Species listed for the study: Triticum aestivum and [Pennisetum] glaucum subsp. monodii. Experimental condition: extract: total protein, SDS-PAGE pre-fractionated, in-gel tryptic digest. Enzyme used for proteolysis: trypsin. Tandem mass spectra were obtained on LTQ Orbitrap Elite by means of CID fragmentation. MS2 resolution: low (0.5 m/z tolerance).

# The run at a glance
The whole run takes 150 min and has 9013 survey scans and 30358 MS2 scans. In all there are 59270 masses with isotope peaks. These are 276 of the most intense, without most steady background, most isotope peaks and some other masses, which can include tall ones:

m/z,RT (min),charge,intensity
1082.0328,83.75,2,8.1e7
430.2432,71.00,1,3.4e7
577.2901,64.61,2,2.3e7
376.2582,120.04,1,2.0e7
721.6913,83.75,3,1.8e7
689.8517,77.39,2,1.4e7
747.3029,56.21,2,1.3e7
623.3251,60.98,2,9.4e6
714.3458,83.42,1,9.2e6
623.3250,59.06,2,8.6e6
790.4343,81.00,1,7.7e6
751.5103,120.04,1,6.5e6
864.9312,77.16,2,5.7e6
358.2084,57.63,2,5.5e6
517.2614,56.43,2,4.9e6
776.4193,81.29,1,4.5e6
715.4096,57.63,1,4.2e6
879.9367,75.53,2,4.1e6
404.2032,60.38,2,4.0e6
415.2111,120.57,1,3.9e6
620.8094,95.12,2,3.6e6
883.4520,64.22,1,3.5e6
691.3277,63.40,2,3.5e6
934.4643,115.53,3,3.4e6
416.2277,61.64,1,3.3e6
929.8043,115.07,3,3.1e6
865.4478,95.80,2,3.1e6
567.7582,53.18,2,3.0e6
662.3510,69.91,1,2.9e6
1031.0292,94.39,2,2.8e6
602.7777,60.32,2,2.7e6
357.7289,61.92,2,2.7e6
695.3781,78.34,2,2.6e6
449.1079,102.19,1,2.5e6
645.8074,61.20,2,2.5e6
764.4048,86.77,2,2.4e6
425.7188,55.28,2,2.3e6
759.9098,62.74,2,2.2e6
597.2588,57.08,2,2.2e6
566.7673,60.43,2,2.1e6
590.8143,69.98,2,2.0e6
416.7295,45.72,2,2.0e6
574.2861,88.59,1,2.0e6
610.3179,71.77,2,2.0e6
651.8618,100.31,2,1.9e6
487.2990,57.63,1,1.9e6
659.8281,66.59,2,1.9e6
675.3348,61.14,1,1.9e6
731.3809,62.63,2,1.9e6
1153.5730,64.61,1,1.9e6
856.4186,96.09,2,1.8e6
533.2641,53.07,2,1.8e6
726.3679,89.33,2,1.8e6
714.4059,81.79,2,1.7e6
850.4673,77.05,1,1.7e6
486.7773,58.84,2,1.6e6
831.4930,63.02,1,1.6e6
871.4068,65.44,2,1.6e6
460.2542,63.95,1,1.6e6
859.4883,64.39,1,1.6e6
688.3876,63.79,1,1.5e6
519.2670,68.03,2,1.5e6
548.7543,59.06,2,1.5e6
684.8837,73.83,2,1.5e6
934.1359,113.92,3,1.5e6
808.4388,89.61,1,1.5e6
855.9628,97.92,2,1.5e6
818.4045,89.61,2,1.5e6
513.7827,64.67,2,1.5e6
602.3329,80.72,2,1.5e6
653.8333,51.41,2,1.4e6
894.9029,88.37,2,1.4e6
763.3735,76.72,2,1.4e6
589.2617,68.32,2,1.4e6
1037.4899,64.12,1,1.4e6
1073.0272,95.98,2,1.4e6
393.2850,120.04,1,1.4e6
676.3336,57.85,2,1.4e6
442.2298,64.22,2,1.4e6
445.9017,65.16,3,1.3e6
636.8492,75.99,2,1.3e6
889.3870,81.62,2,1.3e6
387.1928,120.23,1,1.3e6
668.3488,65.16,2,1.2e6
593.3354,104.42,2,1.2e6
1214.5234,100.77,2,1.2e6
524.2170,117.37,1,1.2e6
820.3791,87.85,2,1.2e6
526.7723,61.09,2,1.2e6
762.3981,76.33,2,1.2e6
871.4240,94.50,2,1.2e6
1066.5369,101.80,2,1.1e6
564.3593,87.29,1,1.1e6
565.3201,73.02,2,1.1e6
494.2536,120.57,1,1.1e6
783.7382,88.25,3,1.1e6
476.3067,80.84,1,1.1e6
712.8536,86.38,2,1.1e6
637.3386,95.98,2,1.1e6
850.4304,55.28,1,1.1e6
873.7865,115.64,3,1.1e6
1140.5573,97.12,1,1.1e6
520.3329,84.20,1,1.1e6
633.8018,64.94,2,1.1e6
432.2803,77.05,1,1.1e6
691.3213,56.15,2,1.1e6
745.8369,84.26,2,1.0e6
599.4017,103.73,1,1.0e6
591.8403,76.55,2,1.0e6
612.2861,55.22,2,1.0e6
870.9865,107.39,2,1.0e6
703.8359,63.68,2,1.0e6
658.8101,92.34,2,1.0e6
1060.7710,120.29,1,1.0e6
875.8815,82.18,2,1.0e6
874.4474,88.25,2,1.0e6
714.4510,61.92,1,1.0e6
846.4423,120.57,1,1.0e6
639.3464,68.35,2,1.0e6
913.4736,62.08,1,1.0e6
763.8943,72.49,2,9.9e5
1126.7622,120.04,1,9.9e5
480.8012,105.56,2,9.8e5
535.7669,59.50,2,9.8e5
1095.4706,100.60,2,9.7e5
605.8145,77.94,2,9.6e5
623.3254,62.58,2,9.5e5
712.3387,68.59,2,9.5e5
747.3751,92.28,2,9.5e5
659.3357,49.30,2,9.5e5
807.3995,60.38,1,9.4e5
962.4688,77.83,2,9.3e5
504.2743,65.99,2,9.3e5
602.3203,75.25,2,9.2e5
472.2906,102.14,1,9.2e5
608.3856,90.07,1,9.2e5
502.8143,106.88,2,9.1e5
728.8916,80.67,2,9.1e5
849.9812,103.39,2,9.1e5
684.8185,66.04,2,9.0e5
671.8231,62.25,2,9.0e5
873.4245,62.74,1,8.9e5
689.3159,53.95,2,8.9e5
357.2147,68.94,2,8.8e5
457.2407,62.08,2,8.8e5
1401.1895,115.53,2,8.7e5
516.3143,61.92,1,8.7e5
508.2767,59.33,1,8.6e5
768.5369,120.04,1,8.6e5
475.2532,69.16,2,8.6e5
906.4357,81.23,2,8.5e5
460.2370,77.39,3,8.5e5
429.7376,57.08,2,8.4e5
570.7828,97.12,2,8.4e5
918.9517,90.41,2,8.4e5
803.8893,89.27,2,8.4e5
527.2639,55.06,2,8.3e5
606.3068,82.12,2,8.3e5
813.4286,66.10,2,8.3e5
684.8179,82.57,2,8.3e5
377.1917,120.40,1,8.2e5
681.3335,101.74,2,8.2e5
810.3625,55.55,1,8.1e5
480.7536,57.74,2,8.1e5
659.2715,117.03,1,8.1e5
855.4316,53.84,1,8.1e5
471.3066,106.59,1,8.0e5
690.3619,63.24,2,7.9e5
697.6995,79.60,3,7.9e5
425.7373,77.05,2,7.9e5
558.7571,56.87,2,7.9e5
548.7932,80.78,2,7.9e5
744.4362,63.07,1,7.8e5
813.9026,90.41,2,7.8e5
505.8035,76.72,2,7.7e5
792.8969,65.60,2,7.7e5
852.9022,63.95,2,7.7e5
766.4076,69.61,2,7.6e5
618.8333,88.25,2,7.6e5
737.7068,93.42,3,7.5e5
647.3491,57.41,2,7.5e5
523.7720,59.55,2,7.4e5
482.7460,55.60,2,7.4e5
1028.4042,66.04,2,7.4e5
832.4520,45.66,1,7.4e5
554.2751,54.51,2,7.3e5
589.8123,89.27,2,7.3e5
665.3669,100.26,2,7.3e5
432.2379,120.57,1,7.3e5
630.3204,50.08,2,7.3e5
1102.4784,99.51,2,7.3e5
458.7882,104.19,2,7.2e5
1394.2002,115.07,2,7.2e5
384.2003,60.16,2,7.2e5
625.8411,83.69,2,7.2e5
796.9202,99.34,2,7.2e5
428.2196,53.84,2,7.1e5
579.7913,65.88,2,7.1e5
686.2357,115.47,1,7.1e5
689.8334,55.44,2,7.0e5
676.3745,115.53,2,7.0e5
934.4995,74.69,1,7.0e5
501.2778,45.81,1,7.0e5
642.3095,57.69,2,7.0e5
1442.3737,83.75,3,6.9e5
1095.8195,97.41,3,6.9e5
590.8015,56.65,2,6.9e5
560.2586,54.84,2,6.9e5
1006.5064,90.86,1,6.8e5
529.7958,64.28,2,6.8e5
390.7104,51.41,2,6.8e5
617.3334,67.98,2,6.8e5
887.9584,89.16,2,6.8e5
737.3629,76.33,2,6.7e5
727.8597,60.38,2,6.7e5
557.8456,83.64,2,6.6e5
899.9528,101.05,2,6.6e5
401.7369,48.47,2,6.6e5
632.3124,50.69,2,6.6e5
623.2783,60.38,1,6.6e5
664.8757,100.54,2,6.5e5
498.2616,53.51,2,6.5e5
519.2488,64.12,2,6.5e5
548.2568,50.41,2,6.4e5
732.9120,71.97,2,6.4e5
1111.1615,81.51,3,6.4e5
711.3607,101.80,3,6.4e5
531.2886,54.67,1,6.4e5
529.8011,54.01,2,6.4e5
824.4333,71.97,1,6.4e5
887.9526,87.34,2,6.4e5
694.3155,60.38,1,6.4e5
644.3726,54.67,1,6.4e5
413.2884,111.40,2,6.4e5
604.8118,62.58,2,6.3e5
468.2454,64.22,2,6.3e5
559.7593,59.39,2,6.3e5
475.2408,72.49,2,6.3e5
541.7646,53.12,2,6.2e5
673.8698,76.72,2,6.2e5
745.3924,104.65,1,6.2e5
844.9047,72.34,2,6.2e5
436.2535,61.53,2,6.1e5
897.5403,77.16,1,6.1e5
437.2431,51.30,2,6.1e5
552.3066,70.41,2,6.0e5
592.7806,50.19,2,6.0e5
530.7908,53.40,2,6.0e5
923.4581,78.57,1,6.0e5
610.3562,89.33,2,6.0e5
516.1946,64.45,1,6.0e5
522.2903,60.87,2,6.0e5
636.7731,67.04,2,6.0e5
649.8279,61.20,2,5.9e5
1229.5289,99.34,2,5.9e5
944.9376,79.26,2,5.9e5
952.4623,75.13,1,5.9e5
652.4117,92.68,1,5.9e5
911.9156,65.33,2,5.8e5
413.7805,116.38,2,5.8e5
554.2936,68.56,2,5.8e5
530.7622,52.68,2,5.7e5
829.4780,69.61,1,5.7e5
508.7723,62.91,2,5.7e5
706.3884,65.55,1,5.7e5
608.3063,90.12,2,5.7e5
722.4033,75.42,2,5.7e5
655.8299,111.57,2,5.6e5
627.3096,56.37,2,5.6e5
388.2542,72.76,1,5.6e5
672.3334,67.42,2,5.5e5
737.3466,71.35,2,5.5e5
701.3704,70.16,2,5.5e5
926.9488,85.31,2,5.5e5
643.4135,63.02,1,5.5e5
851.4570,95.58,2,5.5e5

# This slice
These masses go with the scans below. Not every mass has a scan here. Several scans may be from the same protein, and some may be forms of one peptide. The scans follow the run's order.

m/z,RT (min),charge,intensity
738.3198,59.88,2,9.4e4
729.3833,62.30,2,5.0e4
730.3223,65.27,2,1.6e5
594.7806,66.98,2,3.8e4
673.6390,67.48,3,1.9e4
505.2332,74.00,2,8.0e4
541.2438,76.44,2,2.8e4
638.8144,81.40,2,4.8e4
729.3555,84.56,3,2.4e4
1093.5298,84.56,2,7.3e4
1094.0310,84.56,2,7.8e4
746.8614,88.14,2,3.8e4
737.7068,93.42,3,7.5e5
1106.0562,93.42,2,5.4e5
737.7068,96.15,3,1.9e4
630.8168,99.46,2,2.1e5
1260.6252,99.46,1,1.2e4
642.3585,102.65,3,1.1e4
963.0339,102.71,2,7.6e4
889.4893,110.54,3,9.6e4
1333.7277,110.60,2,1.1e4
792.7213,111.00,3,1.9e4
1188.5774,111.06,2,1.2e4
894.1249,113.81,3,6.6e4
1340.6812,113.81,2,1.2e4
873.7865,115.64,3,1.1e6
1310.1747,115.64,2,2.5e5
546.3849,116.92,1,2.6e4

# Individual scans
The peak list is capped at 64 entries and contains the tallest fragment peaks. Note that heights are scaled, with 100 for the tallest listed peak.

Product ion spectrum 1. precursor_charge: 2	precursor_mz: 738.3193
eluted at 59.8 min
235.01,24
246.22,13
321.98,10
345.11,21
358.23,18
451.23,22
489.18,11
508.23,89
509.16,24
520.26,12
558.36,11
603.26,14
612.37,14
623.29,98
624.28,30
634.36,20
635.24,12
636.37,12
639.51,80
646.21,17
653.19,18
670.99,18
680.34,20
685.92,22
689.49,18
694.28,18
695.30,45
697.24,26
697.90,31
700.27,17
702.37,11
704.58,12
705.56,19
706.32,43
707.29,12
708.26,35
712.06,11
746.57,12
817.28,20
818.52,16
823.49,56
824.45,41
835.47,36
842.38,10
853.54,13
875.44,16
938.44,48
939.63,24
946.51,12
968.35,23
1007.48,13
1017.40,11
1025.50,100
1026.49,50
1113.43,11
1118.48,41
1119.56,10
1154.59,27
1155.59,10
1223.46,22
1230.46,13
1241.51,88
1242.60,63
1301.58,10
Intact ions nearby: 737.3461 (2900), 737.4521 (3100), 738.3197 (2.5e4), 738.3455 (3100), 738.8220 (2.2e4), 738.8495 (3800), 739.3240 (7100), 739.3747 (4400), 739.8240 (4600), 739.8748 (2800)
Peak identities: 235.01: b2, 246.22: y2, 321.98: b3, 345.11: y3, 451.23: b4, 508.23: y4, 509.16: y4 iso1, 623.29: y5, 624.28: y5 iso1, 653.19: b6, 695.30: y12²⁺, 823.49: y7, 938.44: y8, 939.63: y8 iso1, 968.35: b9, 1007.48: y9-H2O, 1025.50: y9, 1026.49: y9 iso1, 1113.43: b10-H2O, 1154.59: y10, 1155.59: y10 iso1, 1230.46: b11, 1241.51: y11, 1242.60: y11 iso1, 1301.58: b12
Interpretation: SM(ox)SESDTVDYVAR [99%]

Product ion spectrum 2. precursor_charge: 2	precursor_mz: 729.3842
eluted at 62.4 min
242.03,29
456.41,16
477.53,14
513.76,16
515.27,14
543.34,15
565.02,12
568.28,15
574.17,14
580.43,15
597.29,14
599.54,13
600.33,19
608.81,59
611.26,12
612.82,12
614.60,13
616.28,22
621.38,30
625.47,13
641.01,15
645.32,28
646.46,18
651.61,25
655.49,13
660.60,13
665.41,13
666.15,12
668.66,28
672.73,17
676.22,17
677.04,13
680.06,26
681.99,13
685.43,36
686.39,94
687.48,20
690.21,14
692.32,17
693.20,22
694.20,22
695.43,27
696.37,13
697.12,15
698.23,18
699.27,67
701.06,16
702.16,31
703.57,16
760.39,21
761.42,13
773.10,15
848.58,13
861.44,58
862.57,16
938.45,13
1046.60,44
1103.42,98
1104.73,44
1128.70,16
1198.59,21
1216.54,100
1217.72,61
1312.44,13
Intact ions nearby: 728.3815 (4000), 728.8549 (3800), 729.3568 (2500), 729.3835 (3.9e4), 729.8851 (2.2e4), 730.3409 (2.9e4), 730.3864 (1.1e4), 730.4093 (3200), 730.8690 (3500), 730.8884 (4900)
Peak identities: 597.29: b6, 608.81: y11²⁺, 645.32: y5, 698.23: b7, 760.39: y6, 761.42: y6 iso1, 861.44: y7, 862.57: y7 iso1, 1046.60: y9, 1103.42: y10, 1198.59: b11, 1216.54: y11, 1217.72: y11 iso1
Interpretation: IQLGGQTDQEQLK [99%]

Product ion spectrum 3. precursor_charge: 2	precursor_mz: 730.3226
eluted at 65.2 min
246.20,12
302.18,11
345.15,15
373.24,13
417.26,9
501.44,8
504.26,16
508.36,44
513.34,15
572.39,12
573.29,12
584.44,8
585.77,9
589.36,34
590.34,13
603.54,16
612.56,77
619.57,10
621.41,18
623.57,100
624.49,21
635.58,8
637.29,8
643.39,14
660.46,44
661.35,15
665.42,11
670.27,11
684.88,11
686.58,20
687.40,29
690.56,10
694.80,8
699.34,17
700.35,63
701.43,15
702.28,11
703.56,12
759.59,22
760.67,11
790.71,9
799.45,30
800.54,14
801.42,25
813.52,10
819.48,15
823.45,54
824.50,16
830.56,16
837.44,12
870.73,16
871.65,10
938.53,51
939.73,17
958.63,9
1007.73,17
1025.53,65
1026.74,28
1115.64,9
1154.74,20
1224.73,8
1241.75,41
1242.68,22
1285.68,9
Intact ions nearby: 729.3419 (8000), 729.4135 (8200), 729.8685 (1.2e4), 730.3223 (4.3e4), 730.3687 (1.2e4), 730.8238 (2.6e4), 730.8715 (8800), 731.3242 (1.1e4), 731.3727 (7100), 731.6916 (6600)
Against scan 1, the neutral mass is about 15.99 Da lighter. The peaks in common include that scan's y3, y4, y5, y7, y8, y9, y10 and y11. Moved by the same mass: that scan's b6 to 637.29, b12 to 1285.68.
Peak identities: 246.20: y2, 345.15: y3, 417.26: b4-H2O, 504.26: b5-H2O, 508.36: y4, 513.34: y9²⁺, 612.56: y11-H2O²⁺, 621.41: y11²⁺, 623.57: y5, 624.49: y5 iso1, 637.29: b6, 819.48: b8-H2O, 823.45: y7, 824.50: y7 iso1, 837.44: b8, 938.53: y8, 1025.53: y9, 1154.74: y10, 1241.75: y11, 1242.68: y11 iso1, 1285.68: b12
Interpretation: SMSESDTVDYVAR [99%]

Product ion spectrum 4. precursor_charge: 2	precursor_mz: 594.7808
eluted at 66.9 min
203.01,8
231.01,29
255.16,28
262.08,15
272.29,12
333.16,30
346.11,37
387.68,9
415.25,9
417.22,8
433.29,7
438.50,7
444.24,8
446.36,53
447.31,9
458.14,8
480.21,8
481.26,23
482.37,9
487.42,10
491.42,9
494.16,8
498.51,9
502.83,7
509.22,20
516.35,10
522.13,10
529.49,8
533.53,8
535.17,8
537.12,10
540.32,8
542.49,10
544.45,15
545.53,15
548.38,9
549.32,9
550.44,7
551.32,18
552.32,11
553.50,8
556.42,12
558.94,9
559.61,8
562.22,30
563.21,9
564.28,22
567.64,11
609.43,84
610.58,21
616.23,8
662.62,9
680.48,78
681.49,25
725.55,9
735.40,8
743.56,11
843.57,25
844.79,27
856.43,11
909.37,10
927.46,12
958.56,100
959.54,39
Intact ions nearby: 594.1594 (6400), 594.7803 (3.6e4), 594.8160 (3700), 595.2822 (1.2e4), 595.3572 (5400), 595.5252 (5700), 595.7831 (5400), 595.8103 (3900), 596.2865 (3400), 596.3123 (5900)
Peak identities: 203.01: a2, 231.01: b2, 262.08: y2, 333.16: y3, 346.11: b3, 446.36: y4, 447.31: y4 iso1, 481.26: a4, 509.22: b4, 544.45: y9²⁺, 562.22: b5-H2O, 563.21: b5-H2O iso1, 609.43: y5, 610.58: y5 iso1, 680.48: y6, 681.49: y6 iso1, 843.57: y7, 856.43: b7, 909.37: b8-H2O, 927.46: b8, 958.56: y8, 959.54: y8 iso1
Interpretation: TEDYAYLASR [99%]

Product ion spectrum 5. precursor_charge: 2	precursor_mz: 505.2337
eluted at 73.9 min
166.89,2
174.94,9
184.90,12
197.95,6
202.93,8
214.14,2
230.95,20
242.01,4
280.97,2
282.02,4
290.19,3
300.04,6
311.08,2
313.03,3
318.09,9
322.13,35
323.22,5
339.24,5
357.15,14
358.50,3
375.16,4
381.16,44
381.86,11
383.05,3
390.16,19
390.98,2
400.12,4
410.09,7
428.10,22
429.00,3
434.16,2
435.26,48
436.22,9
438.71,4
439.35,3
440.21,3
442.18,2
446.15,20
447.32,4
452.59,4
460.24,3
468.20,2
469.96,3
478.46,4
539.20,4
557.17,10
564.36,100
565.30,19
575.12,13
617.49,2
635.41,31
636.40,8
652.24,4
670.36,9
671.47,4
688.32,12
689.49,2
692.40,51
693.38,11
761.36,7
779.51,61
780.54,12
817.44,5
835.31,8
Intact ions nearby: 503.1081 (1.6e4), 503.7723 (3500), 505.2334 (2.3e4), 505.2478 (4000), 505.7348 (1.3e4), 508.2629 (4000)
Peak identities: 174.94: y1, 230.95: b2, 290.19: a3, 300.04: b3-H2O, 318.09: b3, 322.13: y2, 357.15: b4-H2O, 375.16: b4, 390.16: y7²⁺, 428.10: b5-H2O, 429.00: b5-H2O iso1, 435.26: y3, 436.22: y3 iso1, 446.15: b5, 447.32: b5 iso1, 557.17: b6-H2O, 564.36: y4, 565.30: y4 iso1, 575.12: b6, 635.41: y5, 636.40: y5 iso1, 670.36: b7-H2O, 671.47: b7-H2O iso1, 688.32: b7, 689.49: b7 iso1, 692.40: y6, 693.38: y6 iso1, 761.36: y7-H2O, 779.51: y7, 780.54: y7 iso1, 817.44: b8-H2O, 835.31: b8
Interpretation: DDSGAELFR [99%]

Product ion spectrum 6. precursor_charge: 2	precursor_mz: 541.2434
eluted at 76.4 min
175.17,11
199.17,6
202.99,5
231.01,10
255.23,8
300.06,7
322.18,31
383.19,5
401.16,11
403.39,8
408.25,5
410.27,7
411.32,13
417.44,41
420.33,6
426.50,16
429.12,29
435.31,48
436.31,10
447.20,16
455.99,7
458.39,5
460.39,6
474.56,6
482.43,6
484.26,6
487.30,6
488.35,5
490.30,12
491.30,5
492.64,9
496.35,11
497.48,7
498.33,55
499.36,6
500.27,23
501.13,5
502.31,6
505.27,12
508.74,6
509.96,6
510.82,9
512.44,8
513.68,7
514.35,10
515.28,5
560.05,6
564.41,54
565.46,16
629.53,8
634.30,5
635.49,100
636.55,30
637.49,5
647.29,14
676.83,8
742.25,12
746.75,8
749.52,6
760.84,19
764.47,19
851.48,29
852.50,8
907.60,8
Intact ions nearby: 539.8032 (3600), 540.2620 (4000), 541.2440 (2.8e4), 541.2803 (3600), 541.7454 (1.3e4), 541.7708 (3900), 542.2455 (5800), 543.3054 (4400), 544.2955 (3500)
Peak identities: 175.17: y1, 231.01: b2, 300.06: b3-H2O, 322.18: y2, 417.44: y7-H2O²⁺ or y3-H2O, 426.50: y7²⁺, 429.12: b4-H2O, 435.31: y3, 436.31: y3 iso1, 447.20: b4, 500.27: b5-H2O, 501.13: b5-H2O iso1, 564.41: y4, 565.46: y4 iso1, 635.49: y5, 636.55: y5 iso1, 647.29: b6, 742.25: b7-H2O, 764.47: y6, 851.48: y7, 852.50: y7 iso1
Interpretation: DDSEAELFR [99%]

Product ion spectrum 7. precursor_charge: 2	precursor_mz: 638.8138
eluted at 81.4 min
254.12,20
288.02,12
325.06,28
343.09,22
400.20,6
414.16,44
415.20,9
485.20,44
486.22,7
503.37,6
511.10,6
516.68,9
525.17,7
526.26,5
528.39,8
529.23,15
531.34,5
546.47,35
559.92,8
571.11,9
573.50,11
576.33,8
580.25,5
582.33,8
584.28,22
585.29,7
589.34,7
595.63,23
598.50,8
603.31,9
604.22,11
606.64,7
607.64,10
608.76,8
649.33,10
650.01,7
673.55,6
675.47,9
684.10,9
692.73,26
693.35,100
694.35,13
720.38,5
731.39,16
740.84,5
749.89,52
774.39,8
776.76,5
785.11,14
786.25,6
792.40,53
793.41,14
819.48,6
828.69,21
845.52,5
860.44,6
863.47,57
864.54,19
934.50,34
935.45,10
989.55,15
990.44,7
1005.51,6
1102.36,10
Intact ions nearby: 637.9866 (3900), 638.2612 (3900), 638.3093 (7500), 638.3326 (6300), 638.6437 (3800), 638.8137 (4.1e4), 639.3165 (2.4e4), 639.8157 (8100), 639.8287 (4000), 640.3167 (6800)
Peak identities: 254.12: b3-H2O, 343.09: b4, 400.20: y3-NH3, 414.16: b5, 415.20: b5 iso1, 485.20: b6, 486.22: b6 iso1, 503.37: y9²⁺, 529.23: y4-NH3, 546.47: y4, 582.33: y11²⁺, 584.28: b7, 585.29: b7 iso1, 693.35: y5, 694.35: y5 iso1, 731.39: b8, 774.39: y6-H2O, 792.40: y6, 793.41: y6 iso1, 845.52: y7-H2O, 860.44: b9, 863.47: y7, 864.54: y7 iso1, 934.50: y8, 935.45: y8 iso1, 989.55: b10, 990.44: b10 iso1, 1005.51: y9
Interpretation: (ac)-AASAAAVM(ox)EELR [99%]

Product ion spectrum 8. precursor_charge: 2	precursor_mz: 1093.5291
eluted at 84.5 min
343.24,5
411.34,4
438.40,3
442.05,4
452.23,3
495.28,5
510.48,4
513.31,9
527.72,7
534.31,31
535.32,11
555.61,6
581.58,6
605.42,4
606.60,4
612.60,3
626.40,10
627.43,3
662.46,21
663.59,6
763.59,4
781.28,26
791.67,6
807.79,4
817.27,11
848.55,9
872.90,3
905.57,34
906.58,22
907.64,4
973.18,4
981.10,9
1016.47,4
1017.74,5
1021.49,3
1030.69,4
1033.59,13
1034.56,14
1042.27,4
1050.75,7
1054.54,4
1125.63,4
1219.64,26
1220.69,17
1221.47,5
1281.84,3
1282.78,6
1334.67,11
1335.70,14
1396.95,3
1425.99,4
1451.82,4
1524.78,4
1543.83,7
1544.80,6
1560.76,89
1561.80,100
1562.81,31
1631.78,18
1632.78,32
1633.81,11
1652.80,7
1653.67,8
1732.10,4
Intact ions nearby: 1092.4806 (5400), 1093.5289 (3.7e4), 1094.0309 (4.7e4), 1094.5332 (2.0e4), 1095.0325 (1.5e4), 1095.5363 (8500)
Peak identities: 438.40: b5-H2O, 534.31: y4, 535.32: y4 iso1, 605.42: y5, 626.40: b7, 627.43: b7 iso1, 662.46: y6, 663.59: y6 iso1, 781.28: y14²⁺, 848.55: y8, 905.57: y9, 906.58: y9 iso1, 1016.47: y10-NH3, 1033.59: y10, 1125.63: a11, 1219.64: y11, 1220.69: y11 iso1, 1334.67: y12, 1524.78: b15, 1543.83: y14-NH3, 1544.80: y14-NH3 iso1, 1560.76: y14, 1561.80: y14 iso1, 1631.78: y15, 1652.80: b17, 1653.67: b17 iso1
Interpretation: LIGGDVAPEDWQGGEGAPVYR [99%]

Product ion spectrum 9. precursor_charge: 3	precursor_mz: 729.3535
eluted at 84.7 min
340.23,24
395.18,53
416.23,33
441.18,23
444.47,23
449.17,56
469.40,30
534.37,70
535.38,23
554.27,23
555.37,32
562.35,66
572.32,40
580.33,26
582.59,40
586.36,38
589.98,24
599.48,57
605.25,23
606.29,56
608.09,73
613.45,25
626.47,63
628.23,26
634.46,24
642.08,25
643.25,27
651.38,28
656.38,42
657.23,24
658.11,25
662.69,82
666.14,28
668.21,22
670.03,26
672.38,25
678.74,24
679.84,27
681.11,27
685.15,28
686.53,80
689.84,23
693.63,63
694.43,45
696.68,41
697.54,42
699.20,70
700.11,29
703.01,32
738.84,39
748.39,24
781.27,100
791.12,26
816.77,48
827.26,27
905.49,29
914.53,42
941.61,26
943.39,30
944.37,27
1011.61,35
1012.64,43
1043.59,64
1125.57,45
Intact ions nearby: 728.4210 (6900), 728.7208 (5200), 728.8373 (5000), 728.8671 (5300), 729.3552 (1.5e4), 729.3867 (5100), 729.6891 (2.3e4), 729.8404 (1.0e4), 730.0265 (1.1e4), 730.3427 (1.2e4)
Same neutral mass as scan 8, in a different charge state and at about the same time. The peaks in common include that scan's b7, y4, y5, y6, y9 and y14²⁺.
Peak identities: 534.37: y4, 535.38: y4 iso1, 555.37: b6, 605.25: y5, 626.47: b7, 662.69: y6, 668.21: y12²⁺, 670.03: b13²⁺, 781.27: y14²⁺, 816.77: y15²⁺, 827.26: b17²⁺, 905.49: y9
Interpretation: LIGGDVAPEDWQGGEGAPVYR [90%]

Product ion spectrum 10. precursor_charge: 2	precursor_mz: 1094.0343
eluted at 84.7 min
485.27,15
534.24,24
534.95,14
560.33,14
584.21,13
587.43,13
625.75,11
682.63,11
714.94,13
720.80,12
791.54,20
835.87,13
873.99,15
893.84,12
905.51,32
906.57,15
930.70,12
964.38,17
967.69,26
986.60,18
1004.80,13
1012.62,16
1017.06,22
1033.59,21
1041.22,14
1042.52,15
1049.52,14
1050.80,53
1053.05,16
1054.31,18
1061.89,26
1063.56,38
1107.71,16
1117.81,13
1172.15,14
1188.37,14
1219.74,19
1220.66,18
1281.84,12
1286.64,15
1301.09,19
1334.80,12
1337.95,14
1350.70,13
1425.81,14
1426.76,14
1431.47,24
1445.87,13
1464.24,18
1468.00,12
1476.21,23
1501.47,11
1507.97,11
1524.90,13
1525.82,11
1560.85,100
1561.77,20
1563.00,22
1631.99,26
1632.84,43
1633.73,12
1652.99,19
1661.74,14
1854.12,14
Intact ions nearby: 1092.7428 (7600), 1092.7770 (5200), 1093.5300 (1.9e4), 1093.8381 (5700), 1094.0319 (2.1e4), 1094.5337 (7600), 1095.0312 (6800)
Peak identities: 534.24: y4, 587.43: y5-H2O, 791.54: y7, 905.51: y9, 906.57: y9 iso1, 967.69: b10, 1033.59: y10, 1219.74: y11, 1220.66: y11 iso1, 1281.84: b12, 1334.80: y12, 1445.87: y13-H2O, 1524.90: b15, 1525.82: b15 iso1, 1560.85: y14, 1561.77: y14 iso1, 1631.99: y15, 1652.99: b17
Interpretation: LIGGDVAPEDWQGGEGAPVYR picked at isotope +1 [90%]

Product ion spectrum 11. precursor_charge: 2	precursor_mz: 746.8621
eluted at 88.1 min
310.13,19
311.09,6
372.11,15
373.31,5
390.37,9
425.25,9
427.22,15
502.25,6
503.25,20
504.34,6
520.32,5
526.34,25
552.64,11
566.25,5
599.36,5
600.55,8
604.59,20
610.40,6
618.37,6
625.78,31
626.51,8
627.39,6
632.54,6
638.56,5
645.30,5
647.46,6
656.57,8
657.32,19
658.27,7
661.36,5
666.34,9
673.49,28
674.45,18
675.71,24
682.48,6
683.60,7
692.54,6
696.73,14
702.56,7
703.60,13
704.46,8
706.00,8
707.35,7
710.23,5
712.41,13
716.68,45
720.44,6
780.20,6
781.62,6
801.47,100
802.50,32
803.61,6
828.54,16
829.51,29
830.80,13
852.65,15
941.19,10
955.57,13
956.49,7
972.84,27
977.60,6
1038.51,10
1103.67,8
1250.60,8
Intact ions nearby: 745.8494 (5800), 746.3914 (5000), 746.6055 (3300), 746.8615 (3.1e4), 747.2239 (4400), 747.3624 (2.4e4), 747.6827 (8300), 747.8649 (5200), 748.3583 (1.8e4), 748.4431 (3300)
Peak identities: 310.13: y2, 372.11: b3-H2O, 390.37: b3, 425.25: y3, 503.25: b4-H2O, 504.34: b4-H2O iso1, 526.34: y4, 552.64: y9²⁺, 625.78: y10²⁺, 673.49: y5, 682.48: y11²⁺, 692.54: b5, 712.41: y6-H2O, 801.47: y7, 802.50: y7 iso1, 955.57: y8-NH3, 956.49: y8-NH3 iso1, 1103.67: y9, 1250.60: y10
Interpretation: ELFMK(carb)AGFTDYK [90%]

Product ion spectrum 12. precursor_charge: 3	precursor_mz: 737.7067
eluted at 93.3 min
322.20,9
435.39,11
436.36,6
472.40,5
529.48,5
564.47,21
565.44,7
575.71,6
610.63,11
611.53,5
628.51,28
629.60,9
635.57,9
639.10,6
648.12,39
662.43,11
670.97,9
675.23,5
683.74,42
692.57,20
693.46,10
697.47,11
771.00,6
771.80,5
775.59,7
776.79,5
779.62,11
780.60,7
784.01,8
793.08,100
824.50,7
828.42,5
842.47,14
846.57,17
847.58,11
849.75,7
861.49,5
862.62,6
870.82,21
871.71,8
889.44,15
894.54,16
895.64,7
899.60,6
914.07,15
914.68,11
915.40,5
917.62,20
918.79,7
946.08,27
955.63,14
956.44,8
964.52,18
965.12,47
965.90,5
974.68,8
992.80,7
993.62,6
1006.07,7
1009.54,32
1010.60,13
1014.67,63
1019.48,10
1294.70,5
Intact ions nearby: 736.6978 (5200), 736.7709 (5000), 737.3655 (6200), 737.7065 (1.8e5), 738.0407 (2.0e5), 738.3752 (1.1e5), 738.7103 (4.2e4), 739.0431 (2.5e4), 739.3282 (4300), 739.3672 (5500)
Compared with scan 5, the neutral mass is about 1201.65 Da heavier. Recurring here: that scan's y2, y3, y4, y5, y6 and y7.
Peak identities: 322.20: y2, 435.39: y3, 472.40: b5, 529.48: b6, 564.47: y4, 565.44: y4 iso1, 628.51: b7, 629.60: b7 iso1, 635.57: y5, 648.12: y12²⁺, 683.74: y13²⁺, 692.57: y6, 693.46: y6 iso1, 775.59: b8, 779.62: y7, 780.60: y7 iso1, 824.50: b18²⁺, 846.57: b9, 847.58: b9 iso1, 861.49: y17-H2O²⁺, 870.82: y17²⁺, 894.54: y8, 895.64: y8 iso1, 899.60: b10-H2O, 914.07: y18²⁺, 917.62: b10, 918.79: b10 iso1, 955.63: y19-H2O²⁺, 964.52: y19²⁺, 974.68: b11, 1009.54: y9, 1010.60: y9 iso1, 1019.48: b21²⁺, 1294.70: y12
Interpretation: ALVTSGVFAAGGK(carb)DDSGAELFR [90%]

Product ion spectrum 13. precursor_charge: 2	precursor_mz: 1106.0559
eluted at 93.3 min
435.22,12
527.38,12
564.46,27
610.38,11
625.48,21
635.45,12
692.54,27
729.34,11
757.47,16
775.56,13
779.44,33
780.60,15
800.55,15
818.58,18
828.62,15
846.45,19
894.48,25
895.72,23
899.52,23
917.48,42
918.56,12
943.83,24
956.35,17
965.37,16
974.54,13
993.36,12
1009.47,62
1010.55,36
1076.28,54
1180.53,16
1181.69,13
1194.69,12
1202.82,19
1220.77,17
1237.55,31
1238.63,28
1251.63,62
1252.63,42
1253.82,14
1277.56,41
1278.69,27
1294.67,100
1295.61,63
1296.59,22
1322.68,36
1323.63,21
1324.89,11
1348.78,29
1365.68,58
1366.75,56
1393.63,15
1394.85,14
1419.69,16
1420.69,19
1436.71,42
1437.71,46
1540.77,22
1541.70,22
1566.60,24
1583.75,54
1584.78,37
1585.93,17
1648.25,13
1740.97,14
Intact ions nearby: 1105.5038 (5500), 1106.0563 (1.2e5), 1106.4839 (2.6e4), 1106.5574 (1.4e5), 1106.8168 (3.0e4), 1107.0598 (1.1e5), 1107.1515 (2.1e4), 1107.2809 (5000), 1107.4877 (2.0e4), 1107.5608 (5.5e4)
Same neutral mass as scan 12, in a different charge state and at about the same time. Recurring here: scan 12's y3, y4, y5, y6, y7, y8, y9 and y12.
Peak identities: 435.22: y3, 564.46: y4, 610.38: b7-H2O, 635.45: y5, 692.54: y6, 757.47: b8-H2O, 775.56: b8, 779.44: y7, 780.60: y7 iso1, 818.58: a9, 828.62: b9-H2O, 846.45: b9, 894.48: y8, 899.52: b10-H2O, 917.48: b10, 918.56: b10 iso1, 974.54: b11, 1009.47: y9, 1010.55: y9 iso1, 1180.53: y10, 1181.69: y10 iso1, 1202.82: b13, 1237.55: y11, 1238.63: y11 iso1, 1277.56: y12-NH3, 1278.69: y12-NH3 iso1, 1294.67: y12, 1295.61: y12 iso1, 1365.68: y13, 1366.75: y13 iso1, 1419.69: y14-NH3, 1436.71: y14, 1437.71: y14 iso1, 1583.75: y15, 1584.78: y15 iso1
Interpretation: ALVTSGVFAAGGK(carb)DDSGAELFR [90%]

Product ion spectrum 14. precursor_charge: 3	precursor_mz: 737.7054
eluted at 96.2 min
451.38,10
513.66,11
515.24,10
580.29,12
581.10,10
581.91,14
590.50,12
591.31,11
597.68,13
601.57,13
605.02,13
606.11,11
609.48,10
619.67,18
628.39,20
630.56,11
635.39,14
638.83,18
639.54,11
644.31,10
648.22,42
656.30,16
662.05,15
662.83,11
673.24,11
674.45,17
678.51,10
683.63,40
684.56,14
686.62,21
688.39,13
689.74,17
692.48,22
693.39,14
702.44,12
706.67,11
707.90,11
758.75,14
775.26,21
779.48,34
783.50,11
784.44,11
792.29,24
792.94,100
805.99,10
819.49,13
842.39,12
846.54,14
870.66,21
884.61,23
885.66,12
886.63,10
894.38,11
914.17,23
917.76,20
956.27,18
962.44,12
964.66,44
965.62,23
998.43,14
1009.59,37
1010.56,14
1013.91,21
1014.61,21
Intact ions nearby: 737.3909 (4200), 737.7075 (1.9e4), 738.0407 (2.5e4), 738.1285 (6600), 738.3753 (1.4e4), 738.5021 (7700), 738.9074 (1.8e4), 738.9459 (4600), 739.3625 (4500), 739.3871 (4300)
Same neutral mass as scan 13, at another charge, but 3 min later. The peaks in common include scan 13's b9, y5, y6, y7, y8 and y9.
Peak identities: 619.67: y11²⁺, 628.39: b7, 635.39: y5, 648.22: y12²⁺, 683.63: y13²⁺, 692.48: y6, 779.48: y7, 846.54: b9, 870.66: y17²⁺, 894.38: y8, 914.17: y18²⁺, 964.66: y19²⁺, 1009.59: y9, 1010.56: y9 iso1
Interpretation: ALVTSGVFAAGGK(carb)DDSGAELFR [85%]

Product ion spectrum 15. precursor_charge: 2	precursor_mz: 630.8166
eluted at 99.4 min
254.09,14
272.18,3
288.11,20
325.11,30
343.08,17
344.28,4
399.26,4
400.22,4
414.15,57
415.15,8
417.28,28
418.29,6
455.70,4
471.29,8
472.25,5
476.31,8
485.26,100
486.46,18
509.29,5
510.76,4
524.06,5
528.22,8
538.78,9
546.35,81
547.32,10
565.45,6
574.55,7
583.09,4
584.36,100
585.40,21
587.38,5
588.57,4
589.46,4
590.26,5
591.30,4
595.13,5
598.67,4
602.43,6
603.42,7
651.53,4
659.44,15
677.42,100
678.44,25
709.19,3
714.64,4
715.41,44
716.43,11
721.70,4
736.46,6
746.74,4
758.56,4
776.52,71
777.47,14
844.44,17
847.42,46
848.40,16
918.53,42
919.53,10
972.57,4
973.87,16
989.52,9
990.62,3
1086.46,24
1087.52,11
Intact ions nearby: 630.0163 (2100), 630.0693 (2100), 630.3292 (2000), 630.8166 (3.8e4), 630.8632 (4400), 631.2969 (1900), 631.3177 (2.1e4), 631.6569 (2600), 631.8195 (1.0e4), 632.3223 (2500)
Relative to scan 7, this peptide measures about 15.99 Da lighter. Recurring here: that scan's b4, b5, b6, b7 and y4. Shifted by that mass: scan 7's b8 to 715.41, b9 to 844.44, y5 to 677.42, y6 to 776.52, y7 to 847.42.
Peak identities: 254.09: b3-H2O, 272.18: b3, 288.11: y2, 325.11: b4-H2O, 343.08: b4, 399.26: y3-H2O, 400.22: y3-NH3, 414.15: b5, 415.15: b5 iso1, 417.28: y3, 418.29: y3 iso1, 485.26: b6, 538.78: y10²⁺, 546.35: y4, 547.32: y4 iso1, 584.36: b7, 585.40: b7 iso1, 659.44: y5-H2O, 677.42: y5, 678.44: y5 iso1, 715.41: b8, 716.43: b8 iso1, 776.52: y6, 777.47: y6 iso1, 844.44: b9, 847.42: y7, 848.40: y7 iso1, 918.53: y8, 919.53: y8 iso1, 972.57: y9-NH3, 989.52: y9, 990.62: y9 iso1, 1086.46: b11, 1087.52: b11 iso1
Interpretation: (ac)-AASAAAVMEELR [99%]

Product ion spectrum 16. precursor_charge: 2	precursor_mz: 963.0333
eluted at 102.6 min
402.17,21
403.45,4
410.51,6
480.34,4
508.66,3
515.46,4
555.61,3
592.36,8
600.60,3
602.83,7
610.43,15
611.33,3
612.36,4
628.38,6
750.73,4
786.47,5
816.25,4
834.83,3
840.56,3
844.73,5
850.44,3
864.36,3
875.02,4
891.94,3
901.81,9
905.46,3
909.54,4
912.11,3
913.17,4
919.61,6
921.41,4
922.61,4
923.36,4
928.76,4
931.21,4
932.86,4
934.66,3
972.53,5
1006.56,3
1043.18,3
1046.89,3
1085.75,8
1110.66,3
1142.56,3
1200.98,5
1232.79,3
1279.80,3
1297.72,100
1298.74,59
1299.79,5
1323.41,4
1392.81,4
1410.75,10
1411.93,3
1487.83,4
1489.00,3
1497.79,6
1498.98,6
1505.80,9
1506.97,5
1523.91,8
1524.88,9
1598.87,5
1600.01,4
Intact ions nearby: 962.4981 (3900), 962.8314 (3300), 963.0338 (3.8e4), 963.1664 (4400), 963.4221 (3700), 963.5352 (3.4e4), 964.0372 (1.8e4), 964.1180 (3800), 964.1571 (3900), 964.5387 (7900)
Peak identities: 402.17: y4, 610.43: b7-H2O, 628.38: b7, 786.47: y8, 972.53: y10, 1006.56: b11-H2O, 1085.75: y11, 1279.80: y13-H2O, 1297.72: y13, 1298.74: y13 iso1, 1410.75: y14 or b15, 1497.79: y15, 1498.98: y15 iso1, 1505.80: b16-H2O, 1506.97: b16-H2O iso1, 1523.91: b16, 1524.88: b16 iso1, 1598.87: y16, 1600.01: y16 iso1
Interpretation: LGGVTSLPDLADALSIPASK [99%]

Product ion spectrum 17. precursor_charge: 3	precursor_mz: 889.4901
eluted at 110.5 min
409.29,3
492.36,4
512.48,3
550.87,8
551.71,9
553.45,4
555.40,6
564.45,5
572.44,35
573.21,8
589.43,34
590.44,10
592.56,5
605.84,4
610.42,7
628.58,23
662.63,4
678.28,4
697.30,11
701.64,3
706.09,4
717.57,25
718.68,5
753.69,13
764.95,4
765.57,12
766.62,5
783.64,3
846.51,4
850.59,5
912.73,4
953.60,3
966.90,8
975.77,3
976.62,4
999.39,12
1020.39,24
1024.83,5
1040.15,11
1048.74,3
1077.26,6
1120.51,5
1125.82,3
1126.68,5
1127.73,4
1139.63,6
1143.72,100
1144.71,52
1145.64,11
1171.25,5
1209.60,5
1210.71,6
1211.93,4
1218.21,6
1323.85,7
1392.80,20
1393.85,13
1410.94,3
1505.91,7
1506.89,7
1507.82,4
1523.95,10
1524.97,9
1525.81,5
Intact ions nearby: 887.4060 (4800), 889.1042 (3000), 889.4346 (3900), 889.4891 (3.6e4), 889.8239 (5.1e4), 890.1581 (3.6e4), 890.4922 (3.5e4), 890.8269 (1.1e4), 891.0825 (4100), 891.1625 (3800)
Compared with scan 16, the neutral mass is about 741.40 Da heavier. Shared peaks include scan 16's b7 and b16. Shifted by that mass: scan 16's y4 to 1143.72 (y10 here).
Peak identities: 492.36: y4, 589.43: y5, 590.44: y5 iso1, 610.42: b7-H2O, 628.58: b7, 662.63: b14²⁺, 706.09: b15²⁺, 717.57: y6, 718.68: y6 iso1, 753.69: b16-H2O²⁺, 953.60: b10, 1020.39: y19²⁺, 1126.68: y10-NH3, 1127.73: y10-NH3 iso1, 1139.63: b12, 1143.72: y10, 1144.71: y10 iso1, 1210.71: b13, 1218.21: b24²⁺, 1323.85: b14, 1392.80: b15-H2O, 1393.85: b15-H2O iso1, 1410.94: b15, 1505.91: b16-H2O, 1506.89: b16-H2O iso1, 1523.95: b16, 1524.97: b16 iso1
Interpretation: LGGVTSLPDLADALSIPASK(carb)QPFLGR [90%]

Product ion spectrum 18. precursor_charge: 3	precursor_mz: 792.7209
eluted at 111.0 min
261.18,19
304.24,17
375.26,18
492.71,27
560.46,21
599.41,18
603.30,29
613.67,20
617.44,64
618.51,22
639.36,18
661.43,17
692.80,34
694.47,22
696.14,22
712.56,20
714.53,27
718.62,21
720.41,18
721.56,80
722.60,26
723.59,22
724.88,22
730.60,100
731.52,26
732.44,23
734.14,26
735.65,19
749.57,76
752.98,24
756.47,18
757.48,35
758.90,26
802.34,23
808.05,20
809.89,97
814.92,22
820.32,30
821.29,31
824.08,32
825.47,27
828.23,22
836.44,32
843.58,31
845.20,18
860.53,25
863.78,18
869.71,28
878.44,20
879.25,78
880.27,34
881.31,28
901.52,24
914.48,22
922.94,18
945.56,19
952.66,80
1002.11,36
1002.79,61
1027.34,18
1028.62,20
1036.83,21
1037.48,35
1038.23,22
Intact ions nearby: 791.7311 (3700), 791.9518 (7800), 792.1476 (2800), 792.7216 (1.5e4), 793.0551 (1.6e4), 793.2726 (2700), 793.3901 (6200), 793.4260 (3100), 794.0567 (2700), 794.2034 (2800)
Peak identities: 304.24: y2, 375.26: y3, 599.41: y5-H2O, 603.30: b5-H2O, 617.44: y5, 618.51: y5 iso1, 712.56: y6-H2O or y14-H2O²⁺, 721.56: y14²⁺, 730.60: y6, 731.52: y6 iso1, 749.57: b7, 820.32: b8, 824.08: b17²⁺, 843.58: y7, 878.44: y18²⁺, 914.48: y8, 1002.79: y20²⁺, 1037.48: b21²⁺
Interpretation: DAWTFGAADPNSGTAALLELAER [99%]

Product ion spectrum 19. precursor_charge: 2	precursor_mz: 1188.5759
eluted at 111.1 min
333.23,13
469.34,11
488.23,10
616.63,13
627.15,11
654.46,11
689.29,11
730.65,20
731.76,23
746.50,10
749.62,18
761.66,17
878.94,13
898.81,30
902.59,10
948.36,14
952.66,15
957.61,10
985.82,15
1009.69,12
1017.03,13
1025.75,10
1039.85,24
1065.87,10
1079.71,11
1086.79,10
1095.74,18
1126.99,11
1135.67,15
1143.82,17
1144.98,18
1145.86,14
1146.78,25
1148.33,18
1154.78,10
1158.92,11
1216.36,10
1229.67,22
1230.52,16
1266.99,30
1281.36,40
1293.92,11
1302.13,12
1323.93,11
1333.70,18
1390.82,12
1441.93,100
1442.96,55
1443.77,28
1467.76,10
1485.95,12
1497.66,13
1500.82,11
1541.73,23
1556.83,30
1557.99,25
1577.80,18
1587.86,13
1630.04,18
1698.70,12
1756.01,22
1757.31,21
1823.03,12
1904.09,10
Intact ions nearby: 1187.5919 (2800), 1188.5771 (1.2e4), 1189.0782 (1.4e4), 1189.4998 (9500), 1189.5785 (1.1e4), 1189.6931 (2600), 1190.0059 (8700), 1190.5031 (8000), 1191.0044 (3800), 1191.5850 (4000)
Same neutral mass as scan 18, in a different charge state and at about the same time. Recurring here: that scan's b7, y6 and y18²⁺.
Peak identities: 488.23: y4, 730.65: y6, 749.62: b7, 878.94: y18²⁺, 985.82: y9, 1086.79: y10, 1095.74: y21²⁺, 1143.82: y11, 1146.78: b11, 1441.93: y14, 1442.96: y14 iso1, 1556.83: y15, 1557.99: y15 iso1, 1756.01: y18
Interpretation: DAWTFGAADPNSGTAALLELAER [99%]

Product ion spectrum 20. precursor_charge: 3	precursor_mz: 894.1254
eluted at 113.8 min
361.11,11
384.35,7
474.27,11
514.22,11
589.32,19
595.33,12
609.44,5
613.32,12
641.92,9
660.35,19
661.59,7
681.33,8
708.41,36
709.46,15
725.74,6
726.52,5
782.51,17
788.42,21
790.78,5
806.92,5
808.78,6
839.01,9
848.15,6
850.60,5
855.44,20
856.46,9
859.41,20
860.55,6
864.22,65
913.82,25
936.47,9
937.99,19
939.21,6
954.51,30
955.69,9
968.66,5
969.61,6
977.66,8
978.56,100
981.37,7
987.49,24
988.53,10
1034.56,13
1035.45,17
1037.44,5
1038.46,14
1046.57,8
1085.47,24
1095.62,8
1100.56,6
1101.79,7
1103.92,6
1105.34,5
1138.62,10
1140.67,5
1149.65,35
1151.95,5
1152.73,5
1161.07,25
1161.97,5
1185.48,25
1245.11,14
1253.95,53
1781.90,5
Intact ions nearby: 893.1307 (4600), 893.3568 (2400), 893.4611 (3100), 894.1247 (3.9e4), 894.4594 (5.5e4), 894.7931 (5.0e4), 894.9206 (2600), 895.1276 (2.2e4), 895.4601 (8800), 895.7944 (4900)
Peak identities: 361.11: y2, 384.35: b4, 474.27: y3, 589.32: y4, 595.33: b6-H2O, 613.32: b6, 660.35: y5, 708.41: b7-H2O, 709.46: b7-H2O iso1, 788.42: y6, 790.78: b15²⁺, 855.44: b8, 856.46: b8 iso1, 859.41: y7, 860.55: y7 iso1, 864.22: y15²⁺, 913.82: y16²⁺, 936.47: b9-H2O, 937.99: b18-H2O²⁺, 954.51: b9, 955.69: b9 iso1, 987.49: y8, 988.53: y8 iso1, 1034.56: y18²⁺ or b10-NH3, 1037.44: b20-H2O²⁺, 1046.57: b20²⁺, 1085.47: y19²⁺, 1100.56: y9, 1103.92: b21²⁺, 1161.07: b22²⁺, 1245.11: b23-H2O²⁺ or b23-NH3²⁺, 1253.95: b23²⁺
Interpretation: (ac)-AAQAQTIEVPTDAELLQAQADLWR [99%]

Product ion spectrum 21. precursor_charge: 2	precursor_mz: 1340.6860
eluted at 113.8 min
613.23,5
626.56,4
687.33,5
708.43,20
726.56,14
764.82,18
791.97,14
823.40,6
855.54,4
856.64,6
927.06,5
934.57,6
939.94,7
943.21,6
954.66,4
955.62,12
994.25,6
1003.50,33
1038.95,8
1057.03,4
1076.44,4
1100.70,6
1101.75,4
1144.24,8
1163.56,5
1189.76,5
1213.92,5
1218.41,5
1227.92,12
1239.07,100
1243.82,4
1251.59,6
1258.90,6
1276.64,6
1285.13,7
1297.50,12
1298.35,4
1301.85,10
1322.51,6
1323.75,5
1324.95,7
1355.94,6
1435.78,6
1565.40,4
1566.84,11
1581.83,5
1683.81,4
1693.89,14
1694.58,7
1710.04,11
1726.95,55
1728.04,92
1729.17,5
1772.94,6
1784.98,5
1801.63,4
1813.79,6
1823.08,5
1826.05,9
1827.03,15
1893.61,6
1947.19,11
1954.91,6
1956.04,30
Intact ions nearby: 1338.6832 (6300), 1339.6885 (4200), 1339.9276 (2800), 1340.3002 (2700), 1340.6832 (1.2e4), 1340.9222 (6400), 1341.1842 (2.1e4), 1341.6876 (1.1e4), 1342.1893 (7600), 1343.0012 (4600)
Same neutral mass as scan 20, in a different charge state and at about the same time. Recurring here: that scan's b6, b8, b9 and y9.
Peak identities: 613.23: b6, 708.43: b7-H2O, 726.56: b7, 764.82: y13²⁺, 855.54: b8, 954.66: b9, 1100.70: y9, 1101.75: y9 iso1, 1213.92: y10, 1693.89: b16, 1710.04: y15-NH3, 1726.95: y15, 1826.05: y16, 1954.91: y17
Interpretation: (ac)-AAQAQTIEVPTDAELLQAQADLWR [90%]

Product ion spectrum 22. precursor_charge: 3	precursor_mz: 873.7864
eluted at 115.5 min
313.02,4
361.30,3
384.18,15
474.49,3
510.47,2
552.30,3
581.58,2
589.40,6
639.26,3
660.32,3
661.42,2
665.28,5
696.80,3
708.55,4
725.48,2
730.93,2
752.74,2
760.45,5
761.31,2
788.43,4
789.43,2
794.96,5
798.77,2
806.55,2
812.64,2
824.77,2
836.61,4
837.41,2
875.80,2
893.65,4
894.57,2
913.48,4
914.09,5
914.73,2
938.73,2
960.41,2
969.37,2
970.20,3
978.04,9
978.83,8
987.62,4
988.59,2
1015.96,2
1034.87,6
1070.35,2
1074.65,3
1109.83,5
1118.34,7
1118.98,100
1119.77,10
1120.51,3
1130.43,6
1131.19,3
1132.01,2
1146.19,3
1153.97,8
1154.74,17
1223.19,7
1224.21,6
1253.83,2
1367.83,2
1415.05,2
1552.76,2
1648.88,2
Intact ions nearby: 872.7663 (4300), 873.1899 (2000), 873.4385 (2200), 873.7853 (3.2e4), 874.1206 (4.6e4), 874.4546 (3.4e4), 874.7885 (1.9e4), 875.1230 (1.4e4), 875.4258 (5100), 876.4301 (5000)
Peak identities: 313.02: b3, 361.30: y2, 384.18: b4, 474.49: y3, 552.30: b6, 589.40: y4, 639.26: b13²⁺, 660.32: y5, 665.28: b7, 760.45: b15²⁺, 788.43: y6, 789.43: y6 iso1, 893.65: b9, 894.57: b9 iso1, 913.48: y16²⁺, 978.04: y17²⁺, 987.62: y8, 988.59: y8 iso1, 1015.96: b20²⁺, 1034.87: y18²⁺, 1074.65: b11-NH3, 1118.98: y20²⁺, 1153.97: y21²⁺, 1223.19: b23²⁺, 1253.83: y23²⁺
Interpretation: (ac)-AAQAPAIEVPTDAELLQAQADLWR [99%]

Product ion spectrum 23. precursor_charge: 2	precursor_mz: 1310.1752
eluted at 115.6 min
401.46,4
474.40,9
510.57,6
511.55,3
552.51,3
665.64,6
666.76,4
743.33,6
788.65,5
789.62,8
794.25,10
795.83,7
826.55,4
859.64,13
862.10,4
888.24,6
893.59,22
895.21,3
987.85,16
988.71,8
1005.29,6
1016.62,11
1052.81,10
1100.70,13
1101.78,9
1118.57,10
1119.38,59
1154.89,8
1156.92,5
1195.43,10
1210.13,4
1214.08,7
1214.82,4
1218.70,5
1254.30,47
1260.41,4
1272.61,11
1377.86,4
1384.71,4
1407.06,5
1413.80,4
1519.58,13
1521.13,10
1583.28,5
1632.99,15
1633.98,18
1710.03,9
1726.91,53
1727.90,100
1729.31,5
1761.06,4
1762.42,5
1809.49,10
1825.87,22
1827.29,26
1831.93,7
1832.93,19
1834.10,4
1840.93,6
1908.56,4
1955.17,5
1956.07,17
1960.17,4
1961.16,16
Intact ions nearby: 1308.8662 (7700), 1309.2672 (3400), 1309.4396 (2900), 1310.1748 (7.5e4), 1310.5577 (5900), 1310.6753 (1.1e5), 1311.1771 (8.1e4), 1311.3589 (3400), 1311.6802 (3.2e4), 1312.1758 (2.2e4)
Same neutral mass as scan 22, in a different charge state and at about the same time. The peaks in common include scan 22's b6, b7, b9, y3, y6, y8 and y20²⁺.
Peak identities: 474.40: y3, 552.51: b6, 665.64: b7, 788.65: y6, 794.25: b8, 859.64: y7, 893.59: b9, 987.85: y8, 988.71: y8 iso1, 1100.70: y9, 1101.78: y9 iso1, 1118.57: y20²⁺, 1413.80: y12, 1632.99: b16, 1633.98: b16 iso1, 1710.03: y15-NH3, 1726.91: y15, 1761.06: b17, 1825.87: y16, 1831.93: b18, 1955.17: y17, 1960.17: b19
Interpretation: (ac)-AAQAPAIEVPTDAELLQAQADLWR [99%]

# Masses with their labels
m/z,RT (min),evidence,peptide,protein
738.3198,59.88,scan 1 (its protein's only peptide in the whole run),SM(ox)SESDTVDYVAR,Malic enzyme (A0A9R1DMJ4) (rests on one peptide)
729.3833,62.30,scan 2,IQLGGQTDQEQLK,Aldehyde dehydrogenase (A0A3B6ILP3)
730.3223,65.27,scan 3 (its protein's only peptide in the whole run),SMSESDTVDYVAR,Malic enzyme (A0A9R1DMJ4) (rests on one peptide)
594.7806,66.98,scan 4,TEDYAYLASR,Peptidase M28 domain-containing protein (A0A3B6FPL5)
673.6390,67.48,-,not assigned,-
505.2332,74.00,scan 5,DDSGAELFR,a variant or close relative of O-methyltransferase domain-containing protein (A0A9R1M151)
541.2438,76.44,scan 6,DDSEAELFR,a variant or close relative of O-methyltransferase domain-containing protein (A0A9R1M151)
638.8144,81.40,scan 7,(ac)-AASAAAVM(ox)EELR,Aldehyde dehydrogenase (A0A3B6ILP3)
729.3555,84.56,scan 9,LIGGDVAPEDWQGGEGAPVYR,Peptidase M28 domain-containing protein (A0A3B6FPL5)
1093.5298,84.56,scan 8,LIGGDVAPEDWQGGEGAPVYR,Peptidase M28 domain-containing protein (A0A3B6FPL5)
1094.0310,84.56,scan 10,LIGGDVAPEDWQGGEGAPVYR picked at isotope +1,Peptidase M28 domain-containing protein (A0A3B6FPL5)
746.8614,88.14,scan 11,ELFMK(carb)AGFTDYK,a variant or close relative of O-methyltransferase domain-containing protein (A0A9R1M151)
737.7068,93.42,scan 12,ALVTSGVFAAGGK(carb)DDSGAELFR,a variant or close relative of O-methyltransferase domain-containing protein (A0A9R1M151)
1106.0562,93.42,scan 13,ALVTSGVFAAGGK(carb)DDSGAELFR,a variant or close relative of O-methyltransferase domain-containing protein (A0A9R1M151)
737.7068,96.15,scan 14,ALVTSGVFAAGGK(carb)DDSGAELFR,a variant or close relative of O-methyltransferase domain-containing protein (A0A9R1M151)
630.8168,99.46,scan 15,(ac)-AASAAAVMEELR,Aldehyde dehydrogenase (A0A3B6ILP3)
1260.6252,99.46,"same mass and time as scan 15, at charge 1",(ac)-AASAAAVMEELR,Aldehyde dehydrogenase (A0A3B6ILP3)
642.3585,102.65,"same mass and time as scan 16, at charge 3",LGGVTSLPDLADALSIPASK,O-methyltransferase domain-containing protein (A0A9R1M151)
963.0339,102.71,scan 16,LGGVTSLPDLADALSIPASK,O-methyltransferase domain-containing protein (A0A9R1M151)
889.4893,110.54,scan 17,LGGVTSLPDLADALSIPASK(carb)QPFLGR,O-methyltransferase domain-containing protein (A0A9R1M151)
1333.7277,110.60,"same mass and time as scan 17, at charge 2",LGGVTSLPDLADALSIPASK(carb)QPFLGR,O-methyltransferase domain-containing protein (A0A9R1M151)
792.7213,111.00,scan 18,DAWTFGAADPNSGTAALLELAER,Peptidase M28 domain-containing protein (A0A3B6FPL5)
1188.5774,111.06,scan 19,DAWTFGAADPNSGTAALLELAER,Peptidase M28 domain-containing protein (A0A3B6FPL5)
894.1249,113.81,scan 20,(ac)-AAQAQTIEVPTDAELLQAQADLWR,a variant or close relative of O-methyltransferase domain-containing protein (A0A9R1M151)
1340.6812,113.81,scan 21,(ac)-AAQAQTIEVPTDAELLQAQADLWR,a variant or close relative of O-methyltransferase domain-containing protein (A0A9R1M151)
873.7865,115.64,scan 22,(ac)-AAQAPAIEVPTDAELLQAQADLWR,O-methyltransferase domain-containing protein (A0A9R1M151)
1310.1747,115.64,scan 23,(ac)-AAQAPAIEVPTDAELLQAQADLWR,O-methyltransferase domain-containing protein (A0A9R1M151)
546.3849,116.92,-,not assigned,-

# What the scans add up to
- Scans 2, 7 and 15: 2 peptides of Aldehyde dehydrogenase (LOC123091307, A0A3B6ILP3, Triticum aestivum). These scans cover residues 2-13 and 309-321 of its 481 residues.
- Scans 4, 8, 9, 10, 18 and 19: 3 peptides of Peptidase M28 domain-containing protein (LOC123070639, A0A3B6FPL5, Triticum aestivum). These scans cover residues 180-189, 304-324 and 369-391 of its 750 residues.
- Scans 5, 6, 11, 12, 13, 14, 16, 17, 20, 21, 22 and 23: 8 peptides of O-methyltransferase domain-containing protein (CFC21_100548, A0A9R1M151, Triticum aestivum) or of its close relatives.